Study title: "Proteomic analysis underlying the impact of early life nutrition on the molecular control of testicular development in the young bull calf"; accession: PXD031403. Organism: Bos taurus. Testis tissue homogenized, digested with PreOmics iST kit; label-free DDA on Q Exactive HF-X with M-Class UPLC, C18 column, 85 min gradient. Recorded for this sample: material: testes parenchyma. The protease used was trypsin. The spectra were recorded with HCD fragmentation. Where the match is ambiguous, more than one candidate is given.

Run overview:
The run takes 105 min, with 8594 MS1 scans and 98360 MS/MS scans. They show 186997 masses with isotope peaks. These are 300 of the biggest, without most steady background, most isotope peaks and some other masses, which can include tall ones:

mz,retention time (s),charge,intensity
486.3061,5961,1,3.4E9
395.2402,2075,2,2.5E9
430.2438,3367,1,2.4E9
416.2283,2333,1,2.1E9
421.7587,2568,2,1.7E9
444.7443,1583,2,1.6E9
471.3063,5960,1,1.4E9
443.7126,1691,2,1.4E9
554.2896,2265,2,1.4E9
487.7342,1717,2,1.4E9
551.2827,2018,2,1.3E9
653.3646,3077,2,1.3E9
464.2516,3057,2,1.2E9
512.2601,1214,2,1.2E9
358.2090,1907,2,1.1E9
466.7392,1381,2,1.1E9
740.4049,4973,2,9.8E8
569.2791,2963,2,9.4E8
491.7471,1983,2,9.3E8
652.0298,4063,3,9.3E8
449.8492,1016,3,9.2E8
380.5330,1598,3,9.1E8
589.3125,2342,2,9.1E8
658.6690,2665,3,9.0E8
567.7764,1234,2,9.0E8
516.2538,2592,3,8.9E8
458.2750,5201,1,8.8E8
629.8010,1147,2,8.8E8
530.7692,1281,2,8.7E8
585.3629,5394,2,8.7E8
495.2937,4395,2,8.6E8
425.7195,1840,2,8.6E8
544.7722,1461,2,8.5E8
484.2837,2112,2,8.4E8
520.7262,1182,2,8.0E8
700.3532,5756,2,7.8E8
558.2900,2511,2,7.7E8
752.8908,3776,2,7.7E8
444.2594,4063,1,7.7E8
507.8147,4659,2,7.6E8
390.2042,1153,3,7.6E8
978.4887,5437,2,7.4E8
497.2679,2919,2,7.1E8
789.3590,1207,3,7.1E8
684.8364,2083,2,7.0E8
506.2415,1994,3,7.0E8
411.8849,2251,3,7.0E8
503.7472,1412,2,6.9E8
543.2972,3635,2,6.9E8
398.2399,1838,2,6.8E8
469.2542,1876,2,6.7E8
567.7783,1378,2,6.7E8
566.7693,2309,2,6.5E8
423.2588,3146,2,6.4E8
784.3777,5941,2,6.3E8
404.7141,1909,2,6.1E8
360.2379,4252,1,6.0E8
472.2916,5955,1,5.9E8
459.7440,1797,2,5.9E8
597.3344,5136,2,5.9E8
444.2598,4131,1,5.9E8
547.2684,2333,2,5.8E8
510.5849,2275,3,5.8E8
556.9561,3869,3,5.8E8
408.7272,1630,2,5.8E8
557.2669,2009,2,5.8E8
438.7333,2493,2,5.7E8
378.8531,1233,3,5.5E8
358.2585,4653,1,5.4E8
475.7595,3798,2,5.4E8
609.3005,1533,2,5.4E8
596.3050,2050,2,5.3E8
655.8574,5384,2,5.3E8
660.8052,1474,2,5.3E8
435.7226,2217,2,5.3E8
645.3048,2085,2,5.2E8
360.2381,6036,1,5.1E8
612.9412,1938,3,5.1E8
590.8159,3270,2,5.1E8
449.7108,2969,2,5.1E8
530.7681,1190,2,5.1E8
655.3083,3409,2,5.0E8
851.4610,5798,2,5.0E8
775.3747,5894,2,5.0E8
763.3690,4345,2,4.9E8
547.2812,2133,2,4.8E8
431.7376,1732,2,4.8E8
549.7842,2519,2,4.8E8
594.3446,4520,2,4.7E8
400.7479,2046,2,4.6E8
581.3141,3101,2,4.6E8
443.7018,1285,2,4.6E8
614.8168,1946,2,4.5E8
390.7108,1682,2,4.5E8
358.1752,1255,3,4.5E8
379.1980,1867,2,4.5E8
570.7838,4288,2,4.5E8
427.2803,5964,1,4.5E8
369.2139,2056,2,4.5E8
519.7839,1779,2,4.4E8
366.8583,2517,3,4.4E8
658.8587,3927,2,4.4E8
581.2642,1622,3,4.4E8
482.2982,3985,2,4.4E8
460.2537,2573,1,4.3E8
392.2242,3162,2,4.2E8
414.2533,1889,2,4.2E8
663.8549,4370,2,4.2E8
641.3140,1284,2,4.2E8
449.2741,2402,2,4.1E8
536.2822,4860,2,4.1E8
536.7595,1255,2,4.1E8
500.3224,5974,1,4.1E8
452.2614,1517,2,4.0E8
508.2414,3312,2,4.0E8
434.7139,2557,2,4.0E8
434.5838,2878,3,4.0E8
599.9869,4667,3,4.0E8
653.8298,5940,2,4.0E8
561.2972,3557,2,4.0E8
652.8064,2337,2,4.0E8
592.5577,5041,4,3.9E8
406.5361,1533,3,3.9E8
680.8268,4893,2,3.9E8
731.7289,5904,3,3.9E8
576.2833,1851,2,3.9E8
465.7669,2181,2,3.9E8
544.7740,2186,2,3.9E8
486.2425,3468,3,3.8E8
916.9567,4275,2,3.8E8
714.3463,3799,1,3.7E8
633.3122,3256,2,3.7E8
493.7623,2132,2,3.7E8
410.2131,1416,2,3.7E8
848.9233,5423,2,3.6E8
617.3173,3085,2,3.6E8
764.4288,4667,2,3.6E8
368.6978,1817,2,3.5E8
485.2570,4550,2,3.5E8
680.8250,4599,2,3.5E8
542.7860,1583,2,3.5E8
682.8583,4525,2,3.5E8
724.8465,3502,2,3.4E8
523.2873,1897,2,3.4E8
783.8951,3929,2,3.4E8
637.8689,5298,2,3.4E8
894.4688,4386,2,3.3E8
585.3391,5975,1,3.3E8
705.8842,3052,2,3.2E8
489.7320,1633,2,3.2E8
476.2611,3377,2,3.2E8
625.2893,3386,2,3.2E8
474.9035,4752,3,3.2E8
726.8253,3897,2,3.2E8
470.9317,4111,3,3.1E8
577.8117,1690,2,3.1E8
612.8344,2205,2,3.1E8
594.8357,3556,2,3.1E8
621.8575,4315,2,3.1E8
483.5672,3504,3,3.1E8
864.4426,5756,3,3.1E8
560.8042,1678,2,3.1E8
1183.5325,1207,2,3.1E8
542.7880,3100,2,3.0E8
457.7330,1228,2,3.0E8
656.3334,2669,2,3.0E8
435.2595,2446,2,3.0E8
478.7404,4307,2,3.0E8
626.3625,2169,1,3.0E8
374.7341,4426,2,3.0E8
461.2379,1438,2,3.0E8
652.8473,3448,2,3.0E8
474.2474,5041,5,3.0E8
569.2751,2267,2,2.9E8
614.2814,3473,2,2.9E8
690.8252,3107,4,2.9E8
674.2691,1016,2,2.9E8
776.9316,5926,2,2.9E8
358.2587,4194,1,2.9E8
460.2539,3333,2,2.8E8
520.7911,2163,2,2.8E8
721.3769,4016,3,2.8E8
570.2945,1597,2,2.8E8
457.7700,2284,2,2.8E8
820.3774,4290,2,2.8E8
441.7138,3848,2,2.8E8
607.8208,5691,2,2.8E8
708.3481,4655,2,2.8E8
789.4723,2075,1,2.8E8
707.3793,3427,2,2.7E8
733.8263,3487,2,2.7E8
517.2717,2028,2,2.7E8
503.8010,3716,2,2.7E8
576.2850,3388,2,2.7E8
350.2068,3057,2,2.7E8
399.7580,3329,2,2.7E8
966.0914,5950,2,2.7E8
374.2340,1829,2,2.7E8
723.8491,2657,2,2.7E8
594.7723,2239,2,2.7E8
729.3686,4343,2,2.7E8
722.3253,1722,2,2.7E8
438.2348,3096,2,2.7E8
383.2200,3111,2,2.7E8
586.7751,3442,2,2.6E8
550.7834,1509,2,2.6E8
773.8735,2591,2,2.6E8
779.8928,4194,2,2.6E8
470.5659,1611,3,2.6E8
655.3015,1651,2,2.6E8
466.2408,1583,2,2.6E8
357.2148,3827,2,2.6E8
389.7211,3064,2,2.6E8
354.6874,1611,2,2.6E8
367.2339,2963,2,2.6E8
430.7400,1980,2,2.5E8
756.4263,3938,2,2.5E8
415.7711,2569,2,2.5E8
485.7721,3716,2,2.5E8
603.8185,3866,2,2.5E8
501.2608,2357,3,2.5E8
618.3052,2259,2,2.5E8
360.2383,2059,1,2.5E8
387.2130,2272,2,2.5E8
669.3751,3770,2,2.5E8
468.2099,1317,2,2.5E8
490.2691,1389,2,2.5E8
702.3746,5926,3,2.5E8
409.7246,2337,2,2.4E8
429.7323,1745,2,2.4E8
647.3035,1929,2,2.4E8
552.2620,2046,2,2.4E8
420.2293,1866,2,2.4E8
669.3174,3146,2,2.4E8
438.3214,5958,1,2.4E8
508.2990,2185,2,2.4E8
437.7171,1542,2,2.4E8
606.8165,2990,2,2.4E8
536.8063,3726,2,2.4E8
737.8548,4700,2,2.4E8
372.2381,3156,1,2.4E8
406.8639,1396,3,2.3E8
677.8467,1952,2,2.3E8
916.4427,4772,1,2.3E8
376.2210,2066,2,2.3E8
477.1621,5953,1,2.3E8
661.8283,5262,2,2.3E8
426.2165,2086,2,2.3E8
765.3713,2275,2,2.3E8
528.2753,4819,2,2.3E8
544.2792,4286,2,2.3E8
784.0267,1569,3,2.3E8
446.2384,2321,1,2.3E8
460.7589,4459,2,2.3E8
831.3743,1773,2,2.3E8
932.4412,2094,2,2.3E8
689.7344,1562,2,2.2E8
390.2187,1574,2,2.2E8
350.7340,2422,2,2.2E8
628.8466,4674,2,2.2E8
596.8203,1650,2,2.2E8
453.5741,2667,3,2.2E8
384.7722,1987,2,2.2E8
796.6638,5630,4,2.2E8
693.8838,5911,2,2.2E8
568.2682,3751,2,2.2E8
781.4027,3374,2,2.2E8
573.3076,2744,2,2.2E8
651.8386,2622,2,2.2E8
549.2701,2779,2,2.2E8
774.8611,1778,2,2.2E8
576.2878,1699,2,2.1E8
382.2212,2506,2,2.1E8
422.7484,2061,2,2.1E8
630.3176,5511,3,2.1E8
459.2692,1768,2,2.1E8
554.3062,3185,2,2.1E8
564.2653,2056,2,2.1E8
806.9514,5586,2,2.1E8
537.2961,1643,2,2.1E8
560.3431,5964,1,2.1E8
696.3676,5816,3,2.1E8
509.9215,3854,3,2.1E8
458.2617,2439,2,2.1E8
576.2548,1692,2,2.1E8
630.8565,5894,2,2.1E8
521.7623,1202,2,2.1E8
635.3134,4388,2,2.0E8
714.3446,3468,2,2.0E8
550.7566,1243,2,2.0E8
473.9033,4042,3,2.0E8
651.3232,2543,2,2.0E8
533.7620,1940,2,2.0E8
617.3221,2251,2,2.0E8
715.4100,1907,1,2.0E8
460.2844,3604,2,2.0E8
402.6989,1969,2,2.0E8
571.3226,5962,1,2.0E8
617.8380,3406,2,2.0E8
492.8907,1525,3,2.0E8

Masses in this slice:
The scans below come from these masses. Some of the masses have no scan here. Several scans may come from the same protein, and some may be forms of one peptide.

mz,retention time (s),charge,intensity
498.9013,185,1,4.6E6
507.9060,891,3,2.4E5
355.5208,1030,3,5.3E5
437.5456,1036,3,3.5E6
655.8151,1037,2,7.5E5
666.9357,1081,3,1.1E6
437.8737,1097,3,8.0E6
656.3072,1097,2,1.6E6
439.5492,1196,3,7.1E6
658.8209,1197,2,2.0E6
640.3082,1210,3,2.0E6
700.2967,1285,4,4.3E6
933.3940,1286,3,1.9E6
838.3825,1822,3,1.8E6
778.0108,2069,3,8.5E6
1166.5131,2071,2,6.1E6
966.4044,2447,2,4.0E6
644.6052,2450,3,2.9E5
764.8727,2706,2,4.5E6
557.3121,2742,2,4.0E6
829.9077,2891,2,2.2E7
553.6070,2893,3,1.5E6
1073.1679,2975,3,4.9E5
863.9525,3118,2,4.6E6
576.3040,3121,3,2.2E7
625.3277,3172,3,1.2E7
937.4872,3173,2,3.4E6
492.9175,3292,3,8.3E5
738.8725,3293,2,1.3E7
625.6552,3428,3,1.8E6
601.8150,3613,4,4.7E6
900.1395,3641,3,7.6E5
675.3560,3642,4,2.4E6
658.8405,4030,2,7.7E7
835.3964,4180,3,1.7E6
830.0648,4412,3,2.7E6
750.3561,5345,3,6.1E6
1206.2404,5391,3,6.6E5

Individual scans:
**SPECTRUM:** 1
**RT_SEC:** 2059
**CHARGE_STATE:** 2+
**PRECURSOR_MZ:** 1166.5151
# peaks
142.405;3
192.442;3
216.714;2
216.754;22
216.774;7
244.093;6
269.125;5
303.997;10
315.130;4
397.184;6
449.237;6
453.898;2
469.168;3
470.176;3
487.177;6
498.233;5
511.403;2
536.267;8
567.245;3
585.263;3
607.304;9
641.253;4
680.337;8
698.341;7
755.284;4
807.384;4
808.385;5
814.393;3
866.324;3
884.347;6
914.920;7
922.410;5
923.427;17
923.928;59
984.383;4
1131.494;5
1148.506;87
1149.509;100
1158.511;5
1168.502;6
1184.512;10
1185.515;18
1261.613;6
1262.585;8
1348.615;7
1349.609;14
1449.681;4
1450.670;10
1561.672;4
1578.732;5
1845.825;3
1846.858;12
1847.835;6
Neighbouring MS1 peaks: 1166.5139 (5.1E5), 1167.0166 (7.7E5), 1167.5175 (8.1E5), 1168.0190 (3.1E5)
Annotated peaks: 449.237 (y5); 536.267 (y6 +S); 607.304 (y7 +A); 807.384 (y9 +AE); 922.410 (y10 +D); 1148.506 (y12 +PE); 1348.615 (y14 +SI); 1449.681 (y15 +T); 1845.825 (y19); 923.427 (y19++); 244.093 (b3 +GDA); 315.130 (b4 +A); 487.177 (b6 +GD); 641.253 (b8 +PG); 755.284 (b9 +N); 1184.512 (b13); 1131.494 (y12-NH3); 914.920 (y19-NH3++); 469.168 (b6-H2O); 866.324 (b10-NH3); 269.125 (internal-PGN); 397.184 (internal-PGNQ); 498.233 (internal-PGNQT); 585.263 (internal-PGNQTS); 1149.509 (y12 isotope)
Candidates:
* GDAAGDPGNQTSIPEDAEASGGSTK	99%

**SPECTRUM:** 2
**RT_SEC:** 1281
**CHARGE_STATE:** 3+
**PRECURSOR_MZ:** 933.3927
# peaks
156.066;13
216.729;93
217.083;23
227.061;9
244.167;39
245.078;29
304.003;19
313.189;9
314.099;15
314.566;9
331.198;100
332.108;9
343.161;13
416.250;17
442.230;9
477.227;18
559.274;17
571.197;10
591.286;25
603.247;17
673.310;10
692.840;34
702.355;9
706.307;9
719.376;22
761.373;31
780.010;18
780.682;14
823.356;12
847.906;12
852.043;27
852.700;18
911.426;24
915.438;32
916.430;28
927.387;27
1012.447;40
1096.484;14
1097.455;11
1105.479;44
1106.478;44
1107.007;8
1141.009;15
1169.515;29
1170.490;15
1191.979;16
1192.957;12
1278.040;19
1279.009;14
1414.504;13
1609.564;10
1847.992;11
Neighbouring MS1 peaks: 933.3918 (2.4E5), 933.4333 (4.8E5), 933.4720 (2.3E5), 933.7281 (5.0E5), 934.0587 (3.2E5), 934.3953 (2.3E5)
Annotated peaks: 244.167 (y2 +PK); 416.250 (y4 +AT); 692.840 (y13++); 761.373 (y14++ +H); 911.426 (y18++); 1012.447 (y20++ +SD); 1105.479 (y22++ +GE); 1141.009 (y23++ +A); 1169.515 (y24++ +G); 852.043 (y26+++ +SE); 245.078 (b2 +DE); 332.108 (b3 +S); 1414.504 (b15); 1191.979 (b24++); 1096.484 (y22-H2O++); 314.099 (b3-H2O); 571.197 (b6-H2O); 217.083 (a2); 927.387 (parent-H2O+++)
Candidates:
* DESEGAGESDGAGDHPEPSRETGDATPK	90%

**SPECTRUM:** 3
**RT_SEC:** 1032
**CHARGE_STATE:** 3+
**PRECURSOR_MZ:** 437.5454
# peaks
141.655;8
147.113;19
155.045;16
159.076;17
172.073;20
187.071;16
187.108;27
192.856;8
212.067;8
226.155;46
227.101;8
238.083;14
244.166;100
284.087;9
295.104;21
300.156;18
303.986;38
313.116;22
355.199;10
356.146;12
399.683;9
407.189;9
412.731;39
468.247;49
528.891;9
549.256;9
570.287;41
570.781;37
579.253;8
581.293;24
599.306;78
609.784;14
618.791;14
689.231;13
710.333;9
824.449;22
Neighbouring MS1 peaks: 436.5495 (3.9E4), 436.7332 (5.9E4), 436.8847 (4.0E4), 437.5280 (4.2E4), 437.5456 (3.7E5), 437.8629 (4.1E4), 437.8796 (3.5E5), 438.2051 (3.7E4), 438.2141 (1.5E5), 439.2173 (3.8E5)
Annotated peaks: 147.113 (y1 +K); 244.166 (y2 +P); 187.108 (y3++ +E); 599.306 (y5 +PE); 300.156 (y5++); 824.449 (y7 +PK); 412.731 (y7++); 570.287 (y10++ +GEE); 172.073 (b2 +GN); 226.155 (y2-H2O); 355.199 (y3-H2O); 581.293 (y5-H2O); 468.247 (y8-H2O++); 618.791 (y11-NH3++); 155.045 (b2-NH3); 212.067 (b3-NH3); 159.076 (internal-GE-CO); 187.071 (internal-GE); 227.101 (internal-EP); 356.146 (internal-EEP)
Candidates:
* GNGEEPKPEEPK	99%

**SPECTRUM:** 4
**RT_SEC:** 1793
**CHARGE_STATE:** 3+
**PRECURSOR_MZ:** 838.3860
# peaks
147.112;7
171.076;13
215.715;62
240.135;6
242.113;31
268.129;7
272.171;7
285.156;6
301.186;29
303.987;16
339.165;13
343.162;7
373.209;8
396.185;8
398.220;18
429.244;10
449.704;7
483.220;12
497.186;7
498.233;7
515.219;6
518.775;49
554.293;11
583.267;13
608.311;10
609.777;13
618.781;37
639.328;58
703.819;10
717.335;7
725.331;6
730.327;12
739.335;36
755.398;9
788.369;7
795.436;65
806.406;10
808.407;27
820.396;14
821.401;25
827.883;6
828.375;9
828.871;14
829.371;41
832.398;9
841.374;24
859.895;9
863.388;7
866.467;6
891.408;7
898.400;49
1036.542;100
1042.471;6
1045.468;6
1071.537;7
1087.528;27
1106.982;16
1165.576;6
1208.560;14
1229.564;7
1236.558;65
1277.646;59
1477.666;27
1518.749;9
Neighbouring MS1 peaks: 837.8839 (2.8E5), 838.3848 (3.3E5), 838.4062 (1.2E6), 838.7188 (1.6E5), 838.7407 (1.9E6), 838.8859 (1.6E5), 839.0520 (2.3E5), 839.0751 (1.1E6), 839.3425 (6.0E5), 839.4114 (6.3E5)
Annotated peaks: 147.112 (y1 +K); 301.186 (y3 +PG); 717.335 (y7); 788.369 (y8 +A); 1045.468 (b9); 827.883 (b16++); 863.388 (b17++ +A); 1042.471 (b21++); 1106.982 (b22++ +E); 1236.558 (y13-NH3); 618.781 (y13-NH3++); 841.374 (b7-H2O)
Candidates:
* LEERSEDSVAGSGAEHAASEAEPGK	90%

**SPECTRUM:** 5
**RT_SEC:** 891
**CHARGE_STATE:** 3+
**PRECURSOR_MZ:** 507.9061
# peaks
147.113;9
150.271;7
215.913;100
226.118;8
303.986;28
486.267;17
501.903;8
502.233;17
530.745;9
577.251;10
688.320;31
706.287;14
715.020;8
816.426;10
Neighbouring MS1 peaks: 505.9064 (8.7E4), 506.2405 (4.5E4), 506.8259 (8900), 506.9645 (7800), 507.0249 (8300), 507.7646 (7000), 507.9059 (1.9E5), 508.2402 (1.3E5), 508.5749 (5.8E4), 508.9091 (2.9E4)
Annotated peaks: 147.113 (y1 +K); 577.251 (y5); 706.287 (y6 +E); 486.267 (b4); 688.320 (b6 +SD); 816.426 (b7 +K); 530.745 (b9++ +ED); 501.903 (parent-H2O+++); 502.233 (parent-NH3+++)
Candidates:
* RLSESDKEDEADK	99%

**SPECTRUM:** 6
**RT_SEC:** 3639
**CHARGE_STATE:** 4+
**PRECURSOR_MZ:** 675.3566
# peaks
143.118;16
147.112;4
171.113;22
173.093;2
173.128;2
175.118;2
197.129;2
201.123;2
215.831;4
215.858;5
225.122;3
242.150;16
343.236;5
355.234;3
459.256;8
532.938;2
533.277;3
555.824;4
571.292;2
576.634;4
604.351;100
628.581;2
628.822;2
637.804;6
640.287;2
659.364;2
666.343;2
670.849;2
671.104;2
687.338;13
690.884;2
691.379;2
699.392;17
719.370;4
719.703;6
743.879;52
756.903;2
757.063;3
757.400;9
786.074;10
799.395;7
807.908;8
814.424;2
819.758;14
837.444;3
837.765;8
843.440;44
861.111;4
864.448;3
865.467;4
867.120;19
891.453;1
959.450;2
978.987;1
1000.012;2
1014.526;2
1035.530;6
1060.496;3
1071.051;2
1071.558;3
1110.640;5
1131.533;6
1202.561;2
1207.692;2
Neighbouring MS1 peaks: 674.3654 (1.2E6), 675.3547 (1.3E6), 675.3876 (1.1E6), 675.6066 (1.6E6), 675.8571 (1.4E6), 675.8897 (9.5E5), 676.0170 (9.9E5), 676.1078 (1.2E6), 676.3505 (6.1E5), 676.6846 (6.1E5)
Annotated peaks: 147.112 (y1 +K); 459.256 (y4 +PSQ); 699.392 (y12++); 756.903 (y13++ +D); 814.424 (y14++ +D); 719.370 (y19+++); 757.063 (y20+++ +I); 786.074 (y21+++ +S); 819.758 (y22+++ +T); 843.440 (y23+++ +A); 867.120 (y24+++ +A); 171.113 (b2 +VA); 242.150 (b3 +A); 978.987 (b18++); 173.093 (y3-NH3++); 690.884 (y12-NH3++); 143.118 (a2); 670.849 (parent-H2O++++); 671.104 (parent-NH3++++); 691.379 (y12-NH3++ isotope); 719.703 (y19+++ isotope)
Candidates:
* VAATSIEGSRVDDQRLEEVALPSQK	99%

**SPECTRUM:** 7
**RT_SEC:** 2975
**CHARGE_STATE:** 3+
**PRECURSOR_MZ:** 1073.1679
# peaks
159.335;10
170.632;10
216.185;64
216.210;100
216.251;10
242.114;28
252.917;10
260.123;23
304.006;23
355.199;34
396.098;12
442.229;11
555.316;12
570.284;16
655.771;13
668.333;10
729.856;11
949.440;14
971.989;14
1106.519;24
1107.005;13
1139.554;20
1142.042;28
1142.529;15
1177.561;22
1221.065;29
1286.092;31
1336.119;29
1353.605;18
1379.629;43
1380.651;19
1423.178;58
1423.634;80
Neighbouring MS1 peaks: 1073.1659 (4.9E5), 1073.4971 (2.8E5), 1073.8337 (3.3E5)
Annotated peaks: 1139.554 (y10); 570.284 (y10++); 1106.519 (y20++); 1142.042 (y21++ +A); 1177.561 (y22++ +A); 1221.065 (y23++ +S); 1336.119 (y25++ +TE); 1379.629 (y26++ +S); 260.123 (b3 +SAT); 242.114 (b3-H2O); 355.199 (b4-H2O); 442.229 (b5-H2O)
Candidates:
* SATLSSTESAASEVQEEAKGN[+0.9840]GEEPKPEEPK	85%

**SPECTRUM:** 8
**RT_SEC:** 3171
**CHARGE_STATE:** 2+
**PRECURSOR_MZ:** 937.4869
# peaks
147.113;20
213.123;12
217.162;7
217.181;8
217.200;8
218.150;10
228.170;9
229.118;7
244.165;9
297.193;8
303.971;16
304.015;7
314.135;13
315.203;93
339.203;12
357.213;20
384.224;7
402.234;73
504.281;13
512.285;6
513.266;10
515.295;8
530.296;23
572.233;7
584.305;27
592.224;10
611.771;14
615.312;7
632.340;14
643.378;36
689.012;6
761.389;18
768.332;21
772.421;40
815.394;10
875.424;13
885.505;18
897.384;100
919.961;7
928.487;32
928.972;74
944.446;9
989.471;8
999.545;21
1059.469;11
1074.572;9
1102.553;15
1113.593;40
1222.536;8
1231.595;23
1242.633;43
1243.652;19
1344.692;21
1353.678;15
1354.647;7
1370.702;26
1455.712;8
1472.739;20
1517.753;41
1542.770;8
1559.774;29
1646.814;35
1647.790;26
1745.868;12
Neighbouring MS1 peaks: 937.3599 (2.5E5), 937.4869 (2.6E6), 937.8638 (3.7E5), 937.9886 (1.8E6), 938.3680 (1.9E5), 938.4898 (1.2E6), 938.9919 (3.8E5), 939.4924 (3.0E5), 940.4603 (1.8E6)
Annotated peaks: 147.113 (y1 +K); 218.150 (y2 +A); 315.203 (y3 +P); 402.234 (y4 +S); 530.296 (y5 +Q); 643.378 (y6 +L); 772.421 (y7 +E); 885.505 (y8 +I); 999.545 (y9 +N); 1113.593 (y10 +N); 1242.633 (y11 +E); 1370.702 (y12 +Q); 1517.753 (y13 +F); 1646.814 (y14 +E); 1745.868 (y15 +V); 228.170 (b2 +KV); 357.213 (b3 +E); 504.281 (b4 +F); 632.340 (b5 +Q); 761.389 (b6 +E); 875.424 (b7 +N); 989.471 (b8 +N); 1102.553 (b9 +I); 1231.595 (b10 +E); 1344.692 (b11 +L); 1472.739 (b12 +Q); 1559.774 (b13 +S); 297.193 (y3-H2O); 384.224 (y4-H2O); 512.285 (y5-H2O); 513.266 (y5-NH3); 1353.678 (y12-NH3); 815.394 (y14-NH3++); 339.203 (b3-H2O); 615.312 (b5-NH3); 1455.712 (b12-NH3); 928.487 (parent-H2O++); 928.972 (parent-NH3++); 229.118 (internal-VE)
Candidates:
* KVEFQENNIELQSPAK	99%

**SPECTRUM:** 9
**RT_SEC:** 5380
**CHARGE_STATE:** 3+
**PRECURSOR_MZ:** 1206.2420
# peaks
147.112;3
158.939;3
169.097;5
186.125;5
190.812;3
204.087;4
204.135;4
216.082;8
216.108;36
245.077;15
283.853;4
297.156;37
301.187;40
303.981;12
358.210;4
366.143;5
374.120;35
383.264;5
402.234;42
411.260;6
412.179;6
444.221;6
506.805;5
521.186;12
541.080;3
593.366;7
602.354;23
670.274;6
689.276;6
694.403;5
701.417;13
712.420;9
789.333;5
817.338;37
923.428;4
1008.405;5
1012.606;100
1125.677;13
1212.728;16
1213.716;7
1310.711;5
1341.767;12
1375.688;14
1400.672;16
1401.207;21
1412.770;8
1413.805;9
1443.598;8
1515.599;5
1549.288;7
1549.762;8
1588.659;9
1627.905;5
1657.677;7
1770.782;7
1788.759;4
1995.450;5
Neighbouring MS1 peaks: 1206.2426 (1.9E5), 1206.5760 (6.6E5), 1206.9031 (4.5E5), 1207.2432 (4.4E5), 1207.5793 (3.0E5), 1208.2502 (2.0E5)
Annotated peaks: 147.112 (y1 +K); 204.135 (y2 +G); 301.187 (y3 +P); 402.234 (y4 +T); 602.354 (y6 +SI); 701.417 (y7 +V); 1012.606 (y10 +PTI); 506.805 (y10++); 1125.677 (y11 +I); 1212.728 (y12 +S); 1341.767 (y13 +E); 1627.905 (y16 +SQA); 1400.672 (y28++); 245.077 (b2 +DE); 374.120 (b3 +E); 521.186 (b4 +F); 689.276 (b6 +PA); 817.338 (b7 +Q); 1443.598 (b13); 186.125 (y2-H2O); 169.097 (internal-PA); 297.156 (internal-PAQ); 411.260 (internal-PTIV); 444.221 (internal-FPAQ)
Candidates:
* DEEFPAQPGEEDVASTGTESQAESIPTIVSITPGK	99%

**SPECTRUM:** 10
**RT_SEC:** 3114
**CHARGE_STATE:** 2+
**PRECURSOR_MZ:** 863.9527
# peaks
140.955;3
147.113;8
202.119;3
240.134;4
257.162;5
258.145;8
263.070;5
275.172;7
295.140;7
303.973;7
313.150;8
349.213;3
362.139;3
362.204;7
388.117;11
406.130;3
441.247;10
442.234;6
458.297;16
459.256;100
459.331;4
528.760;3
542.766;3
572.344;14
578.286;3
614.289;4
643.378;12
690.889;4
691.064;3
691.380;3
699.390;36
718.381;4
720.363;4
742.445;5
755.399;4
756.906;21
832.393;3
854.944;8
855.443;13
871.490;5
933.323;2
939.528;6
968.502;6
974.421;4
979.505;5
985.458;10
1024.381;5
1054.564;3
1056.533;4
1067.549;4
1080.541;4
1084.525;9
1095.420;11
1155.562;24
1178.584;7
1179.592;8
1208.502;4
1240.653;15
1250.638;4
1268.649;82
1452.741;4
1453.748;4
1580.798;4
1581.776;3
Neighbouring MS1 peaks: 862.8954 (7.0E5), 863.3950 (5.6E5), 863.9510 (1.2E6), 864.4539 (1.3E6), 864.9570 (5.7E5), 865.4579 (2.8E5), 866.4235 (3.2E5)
Against scan 6, this peptide measures about 971.51 Da lighter. The peaks in common include scan 6's y1, y4, y12++ and y13++.
Annotated peaks: 147.113 (y1 +K); 275.172 (y2 +Q); 362.204 (y3 +S); 459.256 (y4 +P); 572.344 (y5 +L); 643.378 (y6 +A); 742.445 (y7 +V); 871.490 (y8 +E); 699.390 (y12++); 756.906 (y13++ +D); 614.289 (b5); 985.458 (b8 +LEE); 1084.525 (b9 +V); 542.766 (b9++); 1155.562 (b10 +A); 578.286 (b10++); 1268.649 (b11 +L); 1452.741 (b13 +PS); 1580.798 (b14 +Q); 257.162 (y2-H2O); 258.145 (y2-NH3); 441.247 (y4-H2O); 442.234 (y4-NH3); 1250.638 (b11-H2O); 1056.533 (a9); 1240.653 (a11); 854.944 (parent-H2O++); 855.443 (parent-NH3++); 295.140 (internal-PSQ-H2O); 313.150 (internal-PSQ); 1453.748 (b13 isotope)
Candidates:
* VDDQRLEEVALPSQK	99%

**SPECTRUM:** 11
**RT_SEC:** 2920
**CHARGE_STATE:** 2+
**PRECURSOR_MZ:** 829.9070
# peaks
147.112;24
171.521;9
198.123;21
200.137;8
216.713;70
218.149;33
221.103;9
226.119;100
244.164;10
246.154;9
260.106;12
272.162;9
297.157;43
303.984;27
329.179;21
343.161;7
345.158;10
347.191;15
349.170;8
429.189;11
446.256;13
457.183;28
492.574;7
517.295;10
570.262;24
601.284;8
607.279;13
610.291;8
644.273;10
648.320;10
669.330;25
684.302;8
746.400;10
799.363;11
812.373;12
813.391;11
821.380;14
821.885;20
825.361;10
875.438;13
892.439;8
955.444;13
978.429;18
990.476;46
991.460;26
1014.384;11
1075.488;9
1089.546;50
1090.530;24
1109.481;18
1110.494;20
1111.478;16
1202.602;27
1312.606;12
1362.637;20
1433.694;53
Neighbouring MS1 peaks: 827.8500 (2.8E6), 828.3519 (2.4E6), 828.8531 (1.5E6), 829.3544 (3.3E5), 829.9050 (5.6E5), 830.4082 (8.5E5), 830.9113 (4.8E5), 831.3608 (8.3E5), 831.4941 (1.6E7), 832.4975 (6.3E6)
Annotated peaks: 147.112 (y1 +K); 218.149 (y2 +A); 347.191 (y3 +E); 446.256 (y4 +V); 517.295 (y5 +A); 746.400 (y7 +TQ); 875.438 (y8 +E); 990.476 (y9 +D); 1089.546 (y10 +V); 1202.602 (y11 +L); 1362.637 (y12 +C[+57.0215]); 1433.694 (y13 +A); 226.119 (b2 +PQ); 297.157 (b3 +A); 457.183 (b4 +C[+57.0215]); 570.262 (b5 +L); 669.330 (b6 +V); 1312.606 (b12); 200.137 (y2-H2O); 329.179 (y3-H2O); 198.123 (a2); 429.189 (a4); 821.380 (parent-NH3++); 345.158 (internal-AC[+57.0215]L); 821.885 (parent-NH3++ isotope)
Candidates:
* PQAC[+57.0215]LVDETQAVEAK	99%

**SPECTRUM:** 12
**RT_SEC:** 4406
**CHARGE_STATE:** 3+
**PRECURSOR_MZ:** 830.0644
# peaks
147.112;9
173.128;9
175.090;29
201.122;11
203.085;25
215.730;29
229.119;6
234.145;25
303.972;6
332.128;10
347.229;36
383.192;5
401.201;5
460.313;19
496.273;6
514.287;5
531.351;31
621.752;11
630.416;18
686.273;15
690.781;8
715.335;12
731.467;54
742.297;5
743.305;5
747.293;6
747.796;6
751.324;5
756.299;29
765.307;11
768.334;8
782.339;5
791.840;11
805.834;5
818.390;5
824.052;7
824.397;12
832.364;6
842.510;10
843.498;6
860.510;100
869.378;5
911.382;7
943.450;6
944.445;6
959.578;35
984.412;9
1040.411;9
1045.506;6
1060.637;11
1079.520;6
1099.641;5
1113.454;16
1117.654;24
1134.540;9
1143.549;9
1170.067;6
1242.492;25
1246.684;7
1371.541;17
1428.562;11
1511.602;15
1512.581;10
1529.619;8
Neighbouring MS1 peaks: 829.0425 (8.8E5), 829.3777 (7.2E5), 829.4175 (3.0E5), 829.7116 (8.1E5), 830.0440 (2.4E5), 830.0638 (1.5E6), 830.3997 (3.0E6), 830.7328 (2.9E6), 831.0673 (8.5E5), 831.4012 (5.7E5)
Annotated peaks: 147.112 (y1 +K); 234.145 (y2 +S); 347.229 (y3 +L); 460.313 (y4 +I); 531.351 (y5 +A); 630.416 (y6 +V); 731.467 (y7 +T); 860.510 (y8 +E); 959.578 (y9 +V); 1117.654 (y11 +GT); 1246.684 (y12 +E); 1143.549 (y21++); 203.085 (b2 +MA); 332.128 (b3 +E); 768.334 (b7); 869.378 (b8 +T); 984.412 (b9 +D); 1113.454 (b10 +E); 1242.492 (b11 +E); 621.752 (b11++); 1371.541 (b12 +E); 686.273 (b12++); 1428.562 (b13 +G); 1529.619 (b14 +T); 765.307 (b14++); 1099.641 (y11-H2O); 1134.540 (y21-H2O++); 1170.067 (y22-H2O++); 1511.602 (b14-H2O); 756.299 (b14-H2O++); 805.834 (b15-H2O++); 175.090 (a2); 173.128 (internal-TV-CO); 201.122 (internal-TV); 229.119 (internal-VE); 401.201 (internal-ETVA)
Candidates:
* MAEGLEHTDEEEGTVETVAILSK	99%

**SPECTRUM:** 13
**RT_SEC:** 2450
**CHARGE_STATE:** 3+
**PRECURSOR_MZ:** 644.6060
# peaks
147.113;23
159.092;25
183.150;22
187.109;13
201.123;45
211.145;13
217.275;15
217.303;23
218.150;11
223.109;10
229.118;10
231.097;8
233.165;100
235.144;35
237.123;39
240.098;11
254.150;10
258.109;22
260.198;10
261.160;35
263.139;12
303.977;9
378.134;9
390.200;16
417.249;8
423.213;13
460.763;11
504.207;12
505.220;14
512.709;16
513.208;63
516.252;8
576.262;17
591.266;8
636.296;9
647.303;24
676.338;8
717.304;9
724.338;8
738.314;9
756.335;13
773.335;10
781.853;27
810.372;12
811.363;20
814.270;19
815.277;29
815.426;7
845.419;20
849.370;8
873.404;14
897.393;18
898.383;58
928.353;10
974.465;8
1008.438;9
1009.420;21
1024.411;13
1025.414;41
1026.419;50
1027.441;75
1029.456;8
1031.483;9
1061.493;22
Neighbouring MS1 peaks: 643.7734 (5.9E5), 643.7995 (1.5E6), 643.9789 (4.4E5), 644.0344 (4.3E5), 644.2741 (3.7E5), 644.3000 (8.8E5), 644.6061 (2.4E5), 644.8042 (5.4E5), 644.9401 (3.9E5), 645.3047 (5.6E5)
Annotated peaks: 147.113 (y1 +K); 218.150 (y2 +A); 591.266 (y5 +DEE); 1026.419 (y8 +QC[+57.0215]F); 231.097 (b2 +TE); 378.134 (b3 +M[+15.9949]); 849.370 (b7); 201.123 (y2-NH3)
Candidates:
* TEM[+15.9949]IQETGQC[+57.0215]FDEEAK	90%
Probably mixed in: FLESYAADNEK (2+), giving 261.160 (b2); 390.200 (b3); 576.262 (y5); 647.303 (y6); 897.393 (y8)

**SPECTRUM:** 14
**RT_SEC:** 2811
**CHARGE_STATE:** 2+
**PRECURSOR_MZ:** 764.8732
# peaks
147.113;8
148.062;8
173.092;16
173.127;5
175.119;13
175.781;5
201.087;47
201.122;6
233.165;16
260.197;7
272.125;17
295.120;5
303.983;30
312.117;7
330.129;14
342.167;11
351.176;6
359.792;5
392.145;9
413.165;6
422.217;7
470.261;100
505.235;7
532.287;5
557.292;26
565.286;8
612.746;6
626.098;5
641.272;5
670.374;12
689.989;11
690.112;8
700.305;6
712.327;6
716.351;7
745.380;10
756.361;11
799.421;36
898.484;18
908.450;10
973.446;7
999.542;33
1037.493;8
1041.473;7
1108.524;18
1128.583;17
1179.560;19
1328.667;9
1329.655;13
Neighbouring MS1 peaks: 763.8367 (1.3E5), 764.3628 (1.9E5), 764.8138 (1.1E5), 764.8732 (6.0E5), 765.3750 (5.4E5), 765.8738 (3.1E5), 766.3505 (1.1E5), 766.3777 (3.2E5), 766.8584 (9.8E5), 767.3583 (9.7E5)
Annotated peaks: 147.113 (y1 +K); 470.261 (y4 +PPE); 557.292 (y5 +S); 670.374 (y6 +L); 799.421 (y7 +E); 898.484 (y8 +V); 999.542 (y9 +T); 1128.583 (y10 +E); 1328.667 (y12 +AE); 201.087 (b2 +AE); 272.125 (b3 +A); 1041.473 (b10-H2O); 173.092 (a2); 756.361 (parent-NH3++); 173.127 (internal-TV-CO); 201.122 (internal-TV); 312.117 (internal-EAE-H2O); 330.129 (internal-EAE)
Candidates:
* AEAEETVELSPPEK	99%

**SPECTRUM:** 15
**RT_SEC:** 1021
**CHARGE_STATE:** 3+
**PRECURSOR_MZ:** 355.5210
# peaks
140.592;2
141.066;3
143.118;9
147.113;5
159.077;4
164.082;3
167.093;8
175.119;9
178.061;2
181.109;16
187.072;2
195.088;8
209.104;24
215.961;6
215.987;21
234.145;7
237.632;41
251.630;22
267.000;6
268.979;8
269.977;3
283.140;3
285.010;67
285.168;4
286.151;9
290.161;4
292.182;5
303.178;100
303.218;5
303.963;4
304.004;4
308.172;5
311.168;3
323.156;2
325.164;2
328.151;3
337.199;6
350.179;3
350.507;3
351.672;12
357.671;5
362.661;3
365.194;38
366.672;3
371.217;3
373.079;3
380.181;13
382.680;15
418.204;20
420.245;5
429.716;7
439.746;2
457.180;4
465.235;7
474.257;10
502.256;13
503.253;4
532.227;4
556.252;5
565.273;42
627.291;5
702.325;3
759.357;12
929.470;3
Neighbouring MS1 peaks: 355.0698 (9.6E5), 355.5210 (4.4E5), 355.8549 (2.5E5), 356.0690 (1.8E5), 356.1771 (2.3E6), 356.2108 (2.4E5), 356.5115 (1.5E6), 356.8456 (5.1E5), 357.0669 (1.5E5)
Annotated peaks: 147.113 (y1 +K); 234.145 (y2 +S); 420.245 (y4 +SV); 371.217 (y7++ +AHL); 439.746 (y8++ +H); 187.072 (b2 +GE); 532.227 (b5 +HAH); 323.156 (b6++ +L); 366.672 (b7++ +S); 627.291 (b6-H2O); 357.671 (b7-H2O++); 159.077 (a2)
Candidates:
* GEHAHLSVSK	80%

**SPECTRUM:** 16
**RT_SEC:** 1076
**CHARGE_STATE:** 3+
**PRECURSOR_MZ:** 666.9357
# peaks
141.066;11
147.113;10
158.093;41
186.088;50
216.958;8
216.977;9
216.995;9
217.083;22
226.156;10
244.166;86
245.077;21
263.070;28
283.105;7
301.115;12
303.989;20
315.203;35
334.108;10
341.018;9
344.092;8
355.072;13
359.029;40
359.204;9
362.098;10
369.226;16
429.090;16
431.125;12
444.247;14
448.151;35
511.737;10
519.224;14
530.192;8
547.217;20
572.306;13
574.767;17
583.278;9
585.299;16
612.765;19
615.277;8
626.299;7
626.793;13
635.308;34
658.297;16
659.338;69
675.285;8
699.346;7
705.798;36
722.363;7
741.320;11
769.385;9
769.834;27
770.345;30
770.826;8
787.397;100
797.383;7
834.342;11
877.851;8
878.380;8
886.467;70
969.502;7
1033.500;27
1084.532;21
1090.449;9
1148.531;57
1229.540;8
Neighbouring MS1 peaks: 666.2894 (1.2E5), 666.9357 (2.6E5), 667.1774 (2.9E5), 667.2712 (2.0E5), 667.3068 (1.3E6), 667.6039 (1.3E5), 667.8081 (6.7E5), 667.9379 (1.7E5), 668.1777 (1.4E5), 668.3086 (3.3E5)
Against scan 2, the neutral mass is about 799.37 Da lighter. Shared peaks include that scan's b2. Shifted by that mass, divided by the ion's charge: that scan's y18++ to 511.737 (y10++ here), y20++ to 612.765 (y12++ here), y22++ to 705.798 (y14++ here), y23++ to 741.320 (y15++ here), y24++ to 769.834 (y16++ here).
Annotated peaks: 359.204 (y3 +PSR); 585.299 (y5 +PE); 722.363 (y6 +H); 511.737 (y10++); 612.765 (y12++ +SD); 705.798 (y14++ +GE); 741.320 (y15++ +A); 769.834 (y16++ +G); 834.342 (y17++ +E); 877.851 (y18++ +S); 245.077 (b2 +DE); 158.093 (y1-NH3); 217.083 (a2)
Candidates:
* DESEGAGESDGAGDHPEPSR	99%
Probably mixed in: NADM[+15.9949]VQSQEAPK (2+), giving 147.113 (y1); 186.088 (b2); 244.166 (y2); 301.115 (b3); 315.203 (y3); 444.247 (y4); 448.151 (b4); 547.217 (b5); 572.306 (y5); 659.338 (y6); 787.397 (y7); 886.467 (y8); 1033.500 (y9); 1090.449 (b10); 1148.531 (y10)

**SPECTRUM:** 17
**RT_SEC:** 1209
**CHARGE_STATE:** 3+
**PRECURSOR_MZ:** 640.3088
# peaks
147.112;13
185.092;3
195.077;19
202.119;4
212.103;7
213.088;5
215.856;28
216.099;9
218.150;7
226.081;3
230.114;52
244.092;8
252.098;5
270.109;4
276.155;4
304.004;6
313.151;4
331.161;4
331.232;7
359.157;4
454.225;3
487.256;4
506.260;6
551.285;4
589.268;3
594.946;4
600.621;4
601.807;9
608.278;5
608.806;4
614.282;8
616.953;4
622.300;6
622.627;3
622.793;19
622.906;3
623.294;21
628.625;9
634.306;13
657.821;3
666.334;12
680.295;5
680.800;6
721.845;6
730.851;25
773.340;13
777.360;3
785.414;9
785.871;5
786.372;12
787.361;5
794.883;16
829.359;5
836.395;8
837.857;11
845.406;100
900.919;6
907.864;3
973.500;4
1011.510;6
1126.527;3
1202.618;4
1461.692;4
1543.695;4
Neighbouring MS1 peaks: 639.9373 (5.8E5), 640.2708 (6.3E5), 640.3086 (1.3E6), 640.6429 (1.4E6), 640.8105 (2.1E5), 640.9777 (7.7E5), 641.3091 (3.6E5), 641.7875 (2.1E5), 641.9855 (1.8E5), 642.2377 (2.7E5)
Annotated peaks: 147.112 (y1 +K); 218.150 (y2 +A); 331.232 (y3 +L); 973.500 (y8); 487.256 (y8++); 551.285 (y9++ +Q); 1202.618 (y10 +T); 601.807 (y10++); 666.334 (y11++ +E); 730.851 (y12++ +E); 794.883 (y13++ +Q); 845.406 (y14++ +T); 230.114 (b2 +TQ); 331.161 (b3 +T); 657.821 (y11-NH3++); 721.845 (y12-H2O++); 785.871 (y13-H2O++); 786.372 (y13-NH3++); 836.395 (y14-H2O++); 900.919 (y15-NH3++); 212.103 (b2-H2O); 213.088 (b2-NH3); 313.151 (b3-H2O); 202.119 (a2); 634.306 (parent-H2O+++); 359.157 (internal-TQE)
Candidates:
* TQTQEETQNQERDLAK	99%

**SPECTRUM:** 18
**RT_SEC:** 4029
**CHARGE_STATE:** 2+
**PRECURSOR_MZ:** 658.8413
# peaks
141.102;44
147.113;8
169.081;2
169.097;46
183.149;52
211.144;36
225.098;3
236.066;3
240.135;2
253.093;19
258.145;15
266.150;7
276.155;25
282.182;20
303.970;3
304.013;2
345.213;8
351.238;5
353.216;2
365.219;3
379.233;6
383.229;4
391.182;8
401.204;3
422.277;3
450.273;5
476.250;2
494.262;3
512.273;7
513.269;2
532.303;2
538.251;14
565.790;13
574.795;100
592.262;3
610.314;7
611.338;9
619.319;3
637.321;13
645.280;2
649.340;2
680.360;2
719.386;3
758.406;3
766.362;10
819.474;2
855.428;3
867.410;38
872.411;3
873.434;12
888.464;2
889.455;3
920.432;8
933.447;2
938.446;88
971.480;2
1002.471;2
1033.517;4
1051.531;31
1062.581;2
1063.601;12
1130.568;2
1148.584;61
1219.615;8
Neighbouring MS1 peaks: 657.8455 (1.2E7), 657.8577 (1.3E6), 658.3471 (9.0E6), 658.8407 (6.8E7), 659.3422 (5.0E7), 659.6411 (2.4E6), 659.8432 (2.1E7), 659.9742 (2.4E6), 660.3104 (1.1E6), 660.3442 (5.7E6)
Annotated peaks: 147.113 (y1 +K); 276.155 (y2 +E); 391.182 (y3 +D); 538.251 (y4 +F); 637.321 (y5 +V); 766.362 (y6 +E); 867.410 (y7 +T); 938.446 (y8 +A); 1051.531 (y9 +L); 1148.584 (y10 +P); 574.795 (y10++); 1219.615 (y11 +A); 610.314 (y11++); 169.097 (b2 +PA); 266.150 (b3 +P); 379.233 (b4 +L); 450.273 (b5 +A); 680.360 (b7 +TE); 258.145 (y2-H2O); 920.432 (y8-H2O); 1033.517 (y9-H2O); 1130.568 (y10-H2O); 565.790 (y10-H2O++); 141.102 (a2); 351.238 (a4); 422.277 (a5); 183.149 (internal-PL-CO); 211.144 (internal-PL); 282.182 (internal-APL); 353.216 (internal-APLA); 383.229 (internal-PLAT); 401.204 (internal-ATEV); 512.273 (internal-PLATE); 611.338 (internal-PLATEV)
Candidates:
* PAPLATEVFDEK	99%

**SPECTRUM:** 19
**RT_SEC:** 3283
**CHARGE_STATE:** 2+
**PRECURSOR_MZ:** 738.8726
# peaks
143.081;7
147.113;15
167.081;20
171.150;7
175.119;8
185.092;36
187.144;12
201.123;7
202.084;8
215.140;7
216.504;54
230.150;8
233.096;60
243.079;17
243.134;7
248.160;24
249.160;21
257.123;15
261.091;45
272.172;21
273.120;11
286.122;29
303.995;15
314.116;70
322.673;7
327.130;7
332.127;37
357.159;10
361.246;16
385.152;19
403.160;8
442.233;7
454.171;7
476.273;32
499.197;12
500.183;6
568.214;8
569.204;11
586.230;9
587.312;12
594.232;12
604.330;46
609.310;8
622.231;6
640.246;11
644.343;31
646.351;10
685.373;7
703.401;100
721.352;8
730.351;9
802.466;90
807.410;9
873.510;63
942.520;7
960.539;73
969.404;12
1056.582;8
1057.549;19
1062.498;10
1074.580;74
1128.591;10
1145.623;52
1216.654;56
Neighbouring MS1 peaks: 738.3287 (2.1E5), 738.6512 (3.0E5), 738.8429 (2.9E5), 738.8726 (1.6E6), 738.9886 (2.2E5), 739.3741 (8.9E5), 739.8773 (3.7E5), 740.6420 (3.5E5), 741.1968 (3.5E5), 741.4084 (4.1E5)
Annotated peaks: 147.113 (y1 +K); 248.160 (y2 +T); 361.246 (y3 +I); 476.273 (y4 +D); 604.330 (y5 +Q); 703.401 (y6 +V); 802.466 (y7 +V); 873.510 (y8 +A); 960.539 (y9 +S); 1074.580 (y10 +N); 1145.623 (y11 +A); 1216.654 (y12 +A); 261.091 (b2 +EM); 332.127 (b3 +A); 403.160 (b4 +A); 230.150 (y2-H2O); 587.312 (y5-NH3); 942.520 (y9-H2O); 1056.582 (y10-H2O); 1057.549 (y10-NH3); 1128.591 (y11-NH3); 243.079 (b2-H2O); 314.116 (b3-H2O); 385.152 (b4-H2O); 499.197 (b5-H2O); 500.183 (b5-NH3); 586.230 (b6-H2O); 233.096 (a2); 730.351 (parent-NH3++); 143.081 (internal-AA); 187.144 (internal-IT-CO); 202.084 (internal-NS); 215.140 (internal-IT); 257.123 (internal-AAN); 273.120 (internal-ANS); 442.233 (internal-VVQD)
Candidates:
* EMAANSAVVQDITK	99%

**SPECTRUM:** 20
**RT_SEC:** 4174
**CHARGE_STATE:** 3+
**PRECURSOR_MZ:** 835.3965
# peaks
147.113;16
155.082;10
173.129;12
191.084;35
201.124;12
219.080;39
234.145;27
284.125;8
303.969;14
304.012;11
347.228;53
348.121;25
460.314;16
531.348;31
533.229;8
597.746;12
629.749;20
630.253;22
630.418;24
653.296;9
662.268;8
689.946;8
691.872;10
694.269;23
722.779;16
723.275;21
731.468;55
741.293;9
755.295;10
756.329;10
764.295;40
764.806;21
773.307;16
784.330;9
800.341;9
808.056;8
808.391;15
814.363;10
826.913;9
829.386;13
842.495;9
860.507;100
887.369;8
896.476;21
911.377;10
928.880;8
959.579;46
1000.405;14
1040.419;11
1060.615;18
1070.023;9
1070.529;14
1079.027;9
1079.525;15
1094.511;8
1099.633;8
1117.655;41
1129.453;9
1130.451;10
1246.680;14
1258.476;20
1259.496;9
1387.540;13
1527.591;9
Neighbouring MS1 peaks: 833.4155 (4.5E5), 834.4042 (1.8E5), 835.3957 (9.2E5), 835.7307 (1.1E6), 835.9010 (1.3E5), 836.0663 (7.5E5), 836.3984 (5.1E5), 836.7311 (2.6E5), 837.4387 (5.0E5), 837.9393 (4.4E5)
Against scan 12, this peptide measures about 16.00 Da heavier. Shared peaks include that scan's y4, y5, y6, y7, y8, y9, y11 and y12. Shifted by that mass: scan 12's b2 to 219.080, b3 to 348.121, b7 to 784.330, b9 to 1000.405, b10 to 1129.453.
Annotated peaks: 147.113 (y1 +K); 234.145 (y2 +S); 347.228 (y3 +L); 460.314 (y4 +I); 531.348 (y5 +A); 630.418 (y6 +V); 731.468 (y7 +T); 860.507 (y8 +E); 959.579 (y9 +V); 1060.615 (y10 +T); 1117.655 (y11 +G); 1246.680 (y12 +E); 1079.027 (y20++); 219.080 (b2 +M[+15.9949]A); 348.121 (b3 +E); 784.330 (b7); 1000.405 (b9 +TD); 1129.453 (b10 +E); 1258.476 (b11 +E); 629.749 (b11++); 1387.540 (b12 +E); 694.269 (b12++); 722.779 (b13++ +G); 773.307 (b14++ +T); 887.369 (b16++ +VE); 842.495 (y8-H2O); 1099.633 (y11-H2O); 1070.023 (y20-H2O++); 1070.529 (y20-NH3++); 155.082 (b2-CH4SO); 284.125 (b3-CH4SO); 1527.591 (b14-H2O); 764.295 (b14-H2O++); 928.880 (b17-H2O++); 191.084 (a2); 829.386 (parent-H2O+++); 173.129 (internal-TV-CO); 201.124 (internal-TV); 630.253 (b11++ isotope); 723.275 (b13++ isotope); 1079.525 (y20++ isotope); 1130.451 (b10 isotope)
Candidates:
* M[+15.9949]AEGLEHTDEEEGTVETVAILSK	99%

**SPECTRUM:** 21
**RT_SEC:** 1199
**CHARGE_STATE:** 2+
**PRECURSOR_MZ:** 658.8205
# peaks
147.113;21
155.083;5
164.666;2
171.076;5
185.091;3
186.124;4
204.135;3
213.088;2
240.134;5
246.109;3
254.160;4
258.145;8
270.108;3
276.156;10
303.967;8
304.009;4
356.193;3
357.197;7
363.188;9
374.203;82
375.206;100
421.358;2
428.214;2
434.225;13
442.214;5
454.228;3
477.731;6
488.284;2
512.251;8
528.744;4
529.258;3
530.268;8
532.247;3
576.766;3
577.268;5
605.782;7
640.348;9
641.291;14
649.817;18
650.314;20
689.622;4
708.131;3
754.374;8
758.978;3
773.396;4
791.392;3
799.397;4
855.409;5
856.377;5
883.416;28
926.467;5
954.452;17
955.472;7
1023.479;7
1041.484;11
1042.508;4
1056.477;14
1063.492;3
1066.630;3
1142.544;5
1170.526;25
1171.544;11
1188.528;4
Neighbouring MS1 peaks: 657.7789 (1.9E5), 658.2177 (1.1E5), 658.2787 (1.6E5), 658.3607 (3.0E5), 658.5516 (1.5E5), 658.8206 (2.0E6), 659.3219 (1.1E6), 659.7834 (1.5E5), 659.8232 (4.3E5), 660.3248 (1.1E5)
Annotated peaks: 147.113 (y1 +K); 276.156 (y2 +E); 363.188 (y3 +S); 434.225 (y4 +A); 1063.492 (y9); 532.247 (y9++); 254.160 (b2 +PR); 512.251 (b4 +EE); 641.291 (b5 +E); 754.374 (b6 +L); 883.416 (b7 +E); 442.214 (b7++); 954.452 (b8 +A); 477.731 (b8++); 1041.484 (b9 +S); 1170.526 (b10 +E); 258.145 (y2-H2O); 1023.479 (b9-H2O); 576.766 (b10-H2O++); 649.817 (parent-H2O++); 650.314 (parent-NH3++)
Candidates:
* PREEELEASEK	99%

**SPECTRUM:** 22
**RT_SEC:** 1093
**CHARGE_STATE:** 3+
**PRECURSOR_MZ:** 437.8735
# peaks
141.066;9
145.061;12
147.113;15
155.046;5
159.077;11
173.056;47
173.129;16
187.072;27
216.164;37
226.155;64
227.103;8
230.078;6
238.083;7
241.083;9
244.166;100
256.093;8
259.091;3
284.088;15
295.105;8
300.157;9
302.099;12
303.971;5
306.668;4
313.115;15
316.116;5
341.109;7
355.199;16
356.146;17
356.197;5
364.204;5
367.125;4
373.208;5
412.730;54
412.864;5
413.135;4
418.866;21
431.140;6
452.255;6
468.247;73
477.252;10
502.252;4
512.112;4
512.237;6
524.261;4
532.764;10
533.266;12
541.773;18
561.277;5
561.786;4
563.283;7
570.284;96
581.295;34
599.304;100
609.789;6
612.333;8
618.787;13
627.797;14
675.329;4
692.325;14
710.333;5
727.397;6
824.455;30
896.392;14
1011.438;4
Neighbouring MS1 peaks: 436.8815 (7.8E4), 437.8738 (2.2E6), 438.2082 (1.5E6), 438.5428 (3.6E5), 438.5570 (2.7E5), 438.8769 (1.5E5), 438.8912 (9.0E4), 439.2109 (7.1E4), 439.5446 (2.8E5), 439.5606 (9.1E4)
Against scan 3, this peptide measures about 0.98 Da heavier. Recurring here: scan 3's y1, y2, y5, y5++, y7, y7++ and y10++. Shifted by that mass: scan 3's b2 to 173.056.
Annotated peaks: 147.113 (y1 +K); 244.166 (y2 +P); 373.208 (y3 +E); 502.252 (y4 +E); 599.304 (y5 +P); 300.157 (y5++); 727.397 (y6 +K); 364.204 (y6++); 824.455 (y7 +P); 412.730 (y7++); 477.252 (y8++ +E); 541.773 (y9++ +E); 570.284 (y10++ +G); 627.797 (y11++ +N[+0.9840]); 418.866 (y11+++); 173.056 (b2 +GN[+0.9840]); 230.078 (b3 +G); 226.155 (y2-H2O); 355.199 (y3-H2O); 581.295 (y5-H2O); 468.247 (y8-H2O++); 532.764 (y9-H2O++); 561.277 (y10-H2O++); 618.787 (y11-H2O++); 155.046 (b2-H2O); 341.109 (b4-H2O); 145.061 (a2); 159.077 (internal-GE-CO); 187.072 (internal-GE); 227.103 (internal-EP); 241.083 (internal-EE-H2O); 259.091 (internal-EE); 284.088 (internal-N[+0.9840]GE-H2O); 302.099 (internal-N[+0.9840]GE); 316.116 (internal-GEE); 356.146 (internal-EEP); 431.140 (internal-N[+0.9840]GEE); 452.255 (internal-EPKP); 533.266 (y9-H2O++ isotope)
Candidates:
* GN[+0.9840]GEEPKPEEPK	99%

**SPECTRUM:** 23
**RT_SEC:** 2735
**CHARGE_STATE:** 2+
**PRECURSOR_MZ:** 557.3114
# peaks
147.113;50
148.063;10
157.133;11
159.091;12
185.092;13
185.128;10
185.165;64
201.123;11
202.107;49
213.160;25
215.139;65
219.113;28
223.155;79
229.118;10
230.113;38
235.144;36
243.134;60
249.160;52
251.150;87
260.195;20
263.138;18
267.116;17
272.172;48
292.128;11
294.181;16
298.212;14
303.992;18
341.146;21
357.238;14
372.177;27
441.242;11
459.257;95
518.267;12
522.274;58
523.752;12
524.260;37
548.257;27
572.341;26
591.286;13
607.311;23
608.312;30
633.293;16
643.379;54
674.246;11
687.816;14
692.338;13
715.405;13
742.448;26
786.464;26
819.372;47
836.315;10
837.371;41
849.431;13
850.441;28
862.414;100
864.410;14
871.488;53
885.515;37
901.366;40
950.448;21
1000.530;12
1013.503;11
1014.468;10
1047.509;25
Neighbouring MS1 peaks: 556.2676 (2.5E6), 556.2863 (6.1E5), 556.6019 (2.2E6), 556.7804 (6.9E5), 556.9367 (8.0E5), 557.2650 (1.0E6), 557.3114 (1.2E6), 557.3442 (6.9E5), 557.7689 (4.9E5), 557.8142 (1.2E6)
Against scan 10, the neutral mass is about 613.28 Da lighter. Recurring here: that scan's y1, y4, y5, y6, y7 and y8. Shifted by that mass: that scan's b8 to 372.177 (b3 here).
Annotated peaks: 147.113 (y1 +K); 459.257 (y4 +PSQ); 572.341 (y5 +L); 643.379 (y6 +A); 742.448 (y7 +V); 871.488 (y8 +E); 1000.530 (y9 +E); 243.134 (b2 +LE); 372.177 (b3 +E); 441.242 (y4-H2O); 215.139 (a2)
Candidates:
* LEEVALPSQK	99%

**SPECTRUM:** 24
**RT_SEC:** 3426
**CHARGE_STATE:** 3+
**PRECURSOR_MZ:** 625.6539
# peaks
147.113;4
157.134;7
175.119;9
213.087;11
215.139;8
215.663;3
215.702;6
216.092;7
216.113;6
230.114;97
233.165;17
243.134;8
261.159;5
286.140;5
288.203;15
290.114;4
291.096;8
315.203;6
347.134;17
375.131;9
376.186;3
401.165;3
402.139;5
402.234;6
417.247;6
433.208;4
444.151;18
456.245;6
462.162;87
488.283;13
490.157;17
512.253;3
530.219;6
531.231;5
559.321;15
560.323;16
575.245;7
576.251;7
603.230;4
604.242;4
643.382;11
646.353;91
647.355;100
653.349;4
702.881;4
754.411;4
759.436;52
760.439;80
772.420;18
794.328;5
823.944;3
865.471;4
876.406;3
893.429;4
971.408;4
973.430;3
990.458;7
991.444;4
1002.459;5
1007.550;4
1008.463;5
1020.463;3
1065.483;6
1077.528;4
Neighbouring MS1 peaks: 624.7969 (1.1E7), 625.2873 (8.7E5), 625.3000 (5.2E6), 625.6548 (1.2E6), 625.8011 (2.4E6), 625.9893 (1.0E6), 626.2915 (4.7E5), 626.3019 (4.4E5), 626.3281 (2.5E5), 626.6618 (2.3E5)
Annotated peaks: 147.113 (y1 +K); 315.203 (y3 +PA); 402.234 (y4 +S); 643.382 (y6 +LQ); 772.420 (y7 +E); 876.406 (b7); 990.458 (b8 +N); 754.411 (y7-H2O); 973.430 (b8-NH3)
Candidates:
* KVEFQEN[+0.9840]NIELQSPAK	30%
* KVEFQ[+0.9840]ENNIELQSPAK	20%
Positional isomers that this scan does not fully resolve.

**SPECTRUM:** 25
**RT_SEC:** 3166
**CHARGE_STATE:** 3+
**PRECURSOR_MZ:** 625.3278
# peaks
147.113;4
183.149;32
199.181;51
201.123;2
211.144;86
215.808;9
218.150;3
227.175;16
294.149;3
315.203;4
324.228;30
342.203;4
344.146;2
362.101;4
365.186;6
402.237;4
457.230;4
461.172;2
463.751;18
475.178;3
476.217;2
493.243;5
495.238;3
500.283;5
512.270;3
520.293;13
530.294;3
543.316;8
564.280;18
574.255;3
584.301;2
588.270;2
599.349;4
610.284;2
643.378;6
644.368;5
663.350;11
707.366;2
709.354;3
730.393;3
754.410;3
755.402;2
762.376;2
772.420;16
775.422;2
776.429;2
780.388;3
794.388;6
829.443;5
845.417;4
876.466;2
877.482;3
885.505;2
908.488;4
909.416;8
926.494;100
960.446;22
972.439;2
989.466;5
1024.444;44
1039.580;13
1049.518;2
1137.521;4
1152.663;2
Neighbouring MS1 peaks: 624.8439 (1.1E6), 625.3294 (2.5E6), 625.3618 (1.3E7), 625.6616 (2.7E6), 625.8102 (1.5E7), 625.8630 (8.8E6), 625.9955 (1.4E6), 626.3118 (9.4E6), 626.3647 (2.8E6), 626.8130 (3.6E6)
Same neutral mass as scan 8, at another charge and at about the same time. The peaks in common include that scan's y1, y2, y3, y4, y5, y6, y7 and y8.
Annotated peaks: 147.113 (y1 +K); 218.150 (y2 +A); 315.203 (y3 +P); 402.237 (y4 +S); 530.294 (y5 +Q); 643.378 (y6 +L); 772.420 (y7 +E); 885.505 (y8 +I); 500.283 (y9++ +N); 989.466 (b8); 495.238 (b8++); 780.388 (b13++); 201.123 (y2-NH3); 754.410 (y7-H2O); 211.144 (b2-NH3); 972.439 (b8-NH3)
Candidates:
* KVEFQENNIELQSPAK	99%
Probably mixed in: LIDDM[+15.9949]VAQAMK (2+), giving 227.175 (b2); 342.203 (b3); 457.230 (b4); 794.388 (y7); 909.416 (y8); 1024.444 (y9)

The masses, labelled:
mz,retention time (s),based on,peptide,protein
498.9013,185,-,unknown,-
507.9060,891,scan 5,RLSESDKEDEADK,AKAP12
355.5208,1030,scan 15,GEHAHLSVSK (uncertain),"AKAP12, if the peptide is right"
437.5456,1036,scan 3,GNGEEPKPEEPK,AKAP12
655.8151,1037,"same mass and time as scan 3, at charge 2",GNGEEPKPEEPK,AKAP12
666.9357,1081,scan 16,DESEGAGESDGAGDHPEPSR,AKAP12
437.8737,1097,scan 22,GN[+0.9840]GEEPKPEEPK,AKAP12
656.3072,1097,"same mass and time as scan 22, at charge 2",GN[+0.9840]GEEPKPEEPK,AKAP12
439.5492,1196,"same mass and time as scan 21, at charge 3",PREEELEASEK,AKAP12
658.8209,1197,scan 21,PREEELEASEK,AKAP12
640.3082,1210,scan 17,TQTQEETQNQERDLAK,AKAP12
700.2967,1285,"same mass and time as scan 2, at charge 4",DESEGAGESDGAGDHPEPSRETGDATPK,AKAP12
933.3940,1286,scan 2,DESEGAGESDGAGDHPEPSRETGDATPK,AKAP12
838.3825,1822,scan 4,LEERSEDSVAGSGAEHAASEAEPGK,AKAP12
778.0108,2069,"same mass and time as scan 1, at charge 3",GDAAGDPGNQTSIPEDAEASGGSTK,AKAP12
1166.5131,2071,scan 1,GDAAGDPGNQTSIPEDAEASGGSTK,AKAP12
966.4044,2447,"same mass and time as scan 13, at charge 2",TEM[+15.9949]IQETGQC[+57.0215]FDEEAK,AKAP12
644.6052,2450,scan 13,TEM[+15.9949]IQETGQC[+57.0215]FDEEAK,AKAP12
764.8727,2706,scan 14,AEAEETVELSPPEK,AKAP12
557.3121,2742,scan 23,LEEVALPSQK,AKAP12
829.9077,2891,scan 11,PQAC[+57.0215]LVDETQAVEAK,AKAP12
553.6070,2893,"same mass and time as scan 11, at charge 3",PQAC[+57.0215]LVDETQAVEAK,AKAP12
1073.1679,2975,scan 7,SATLSSTESAASEVQEEAKGN[+0.9840]GEEPKPEEPK,AKAP12
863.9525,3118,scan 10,VDDQRLEEVALPSQK,AKAP12
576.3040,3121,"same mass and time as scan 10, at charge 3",VDDQRLEEVALPSQK,AKAP12
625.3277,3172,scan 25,KVEFQENNIELQSPAK,AKAP12
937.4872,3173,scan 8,KVEFQENNIELQSPAK,AKAP12
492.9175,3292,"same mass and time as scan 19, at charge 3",EMAANSAVVQDITK,AKAP12
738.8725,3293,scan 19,EMAANSAVVQDITK,AKAP12
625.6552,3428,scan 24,KVEFQEN[+0.9840]NIELQSPAK (only a guess),"AKAP12, if the peptide is right"
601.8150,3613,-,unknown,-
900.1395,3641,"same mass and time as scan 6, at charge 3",VAATSIEGSRVDDQRLEEVALPSQK,AKAP12
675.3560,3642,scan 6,VAATSIEGSRVDDQRLEEVALPSQK,AKAP12
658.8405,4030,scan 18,PAPLATEVFDEK,AKAP12
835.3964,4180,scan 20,M[+15.9949]AEGLEHTDEEEGTVETVAILSK,AKAP12
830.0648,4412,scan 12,MAEGLEHTDEEEGTVETVAILSK,AKAP12
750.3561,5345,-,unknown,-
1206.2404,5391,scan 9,DEEFPAQPGEEDVASTGTESQAESIPTIVSITPGK,AKAP12

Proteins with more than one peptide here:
- Scans 1, 2, 3, 4, 5, 6, 7, 8, 9, 10, 11, 12, 13, 14, 16, 17, 18, 19, 20, 21, 22, 23 and 25: 20 peptides of A-kinase anchoring protein 12 (AKAP12, A0A3Q1MSB2). These scans cover residues 109-122, 190-217, 305-315, 374-385, 406-419, 600-612, 615-645, 751-775, 1203-1241, 1274-1289, 1422-1456, 1559-1573, 1605-1629, 1664-1688 and 1719-1734 of its 1740 residues. Scans 15 and 24 may belong here too.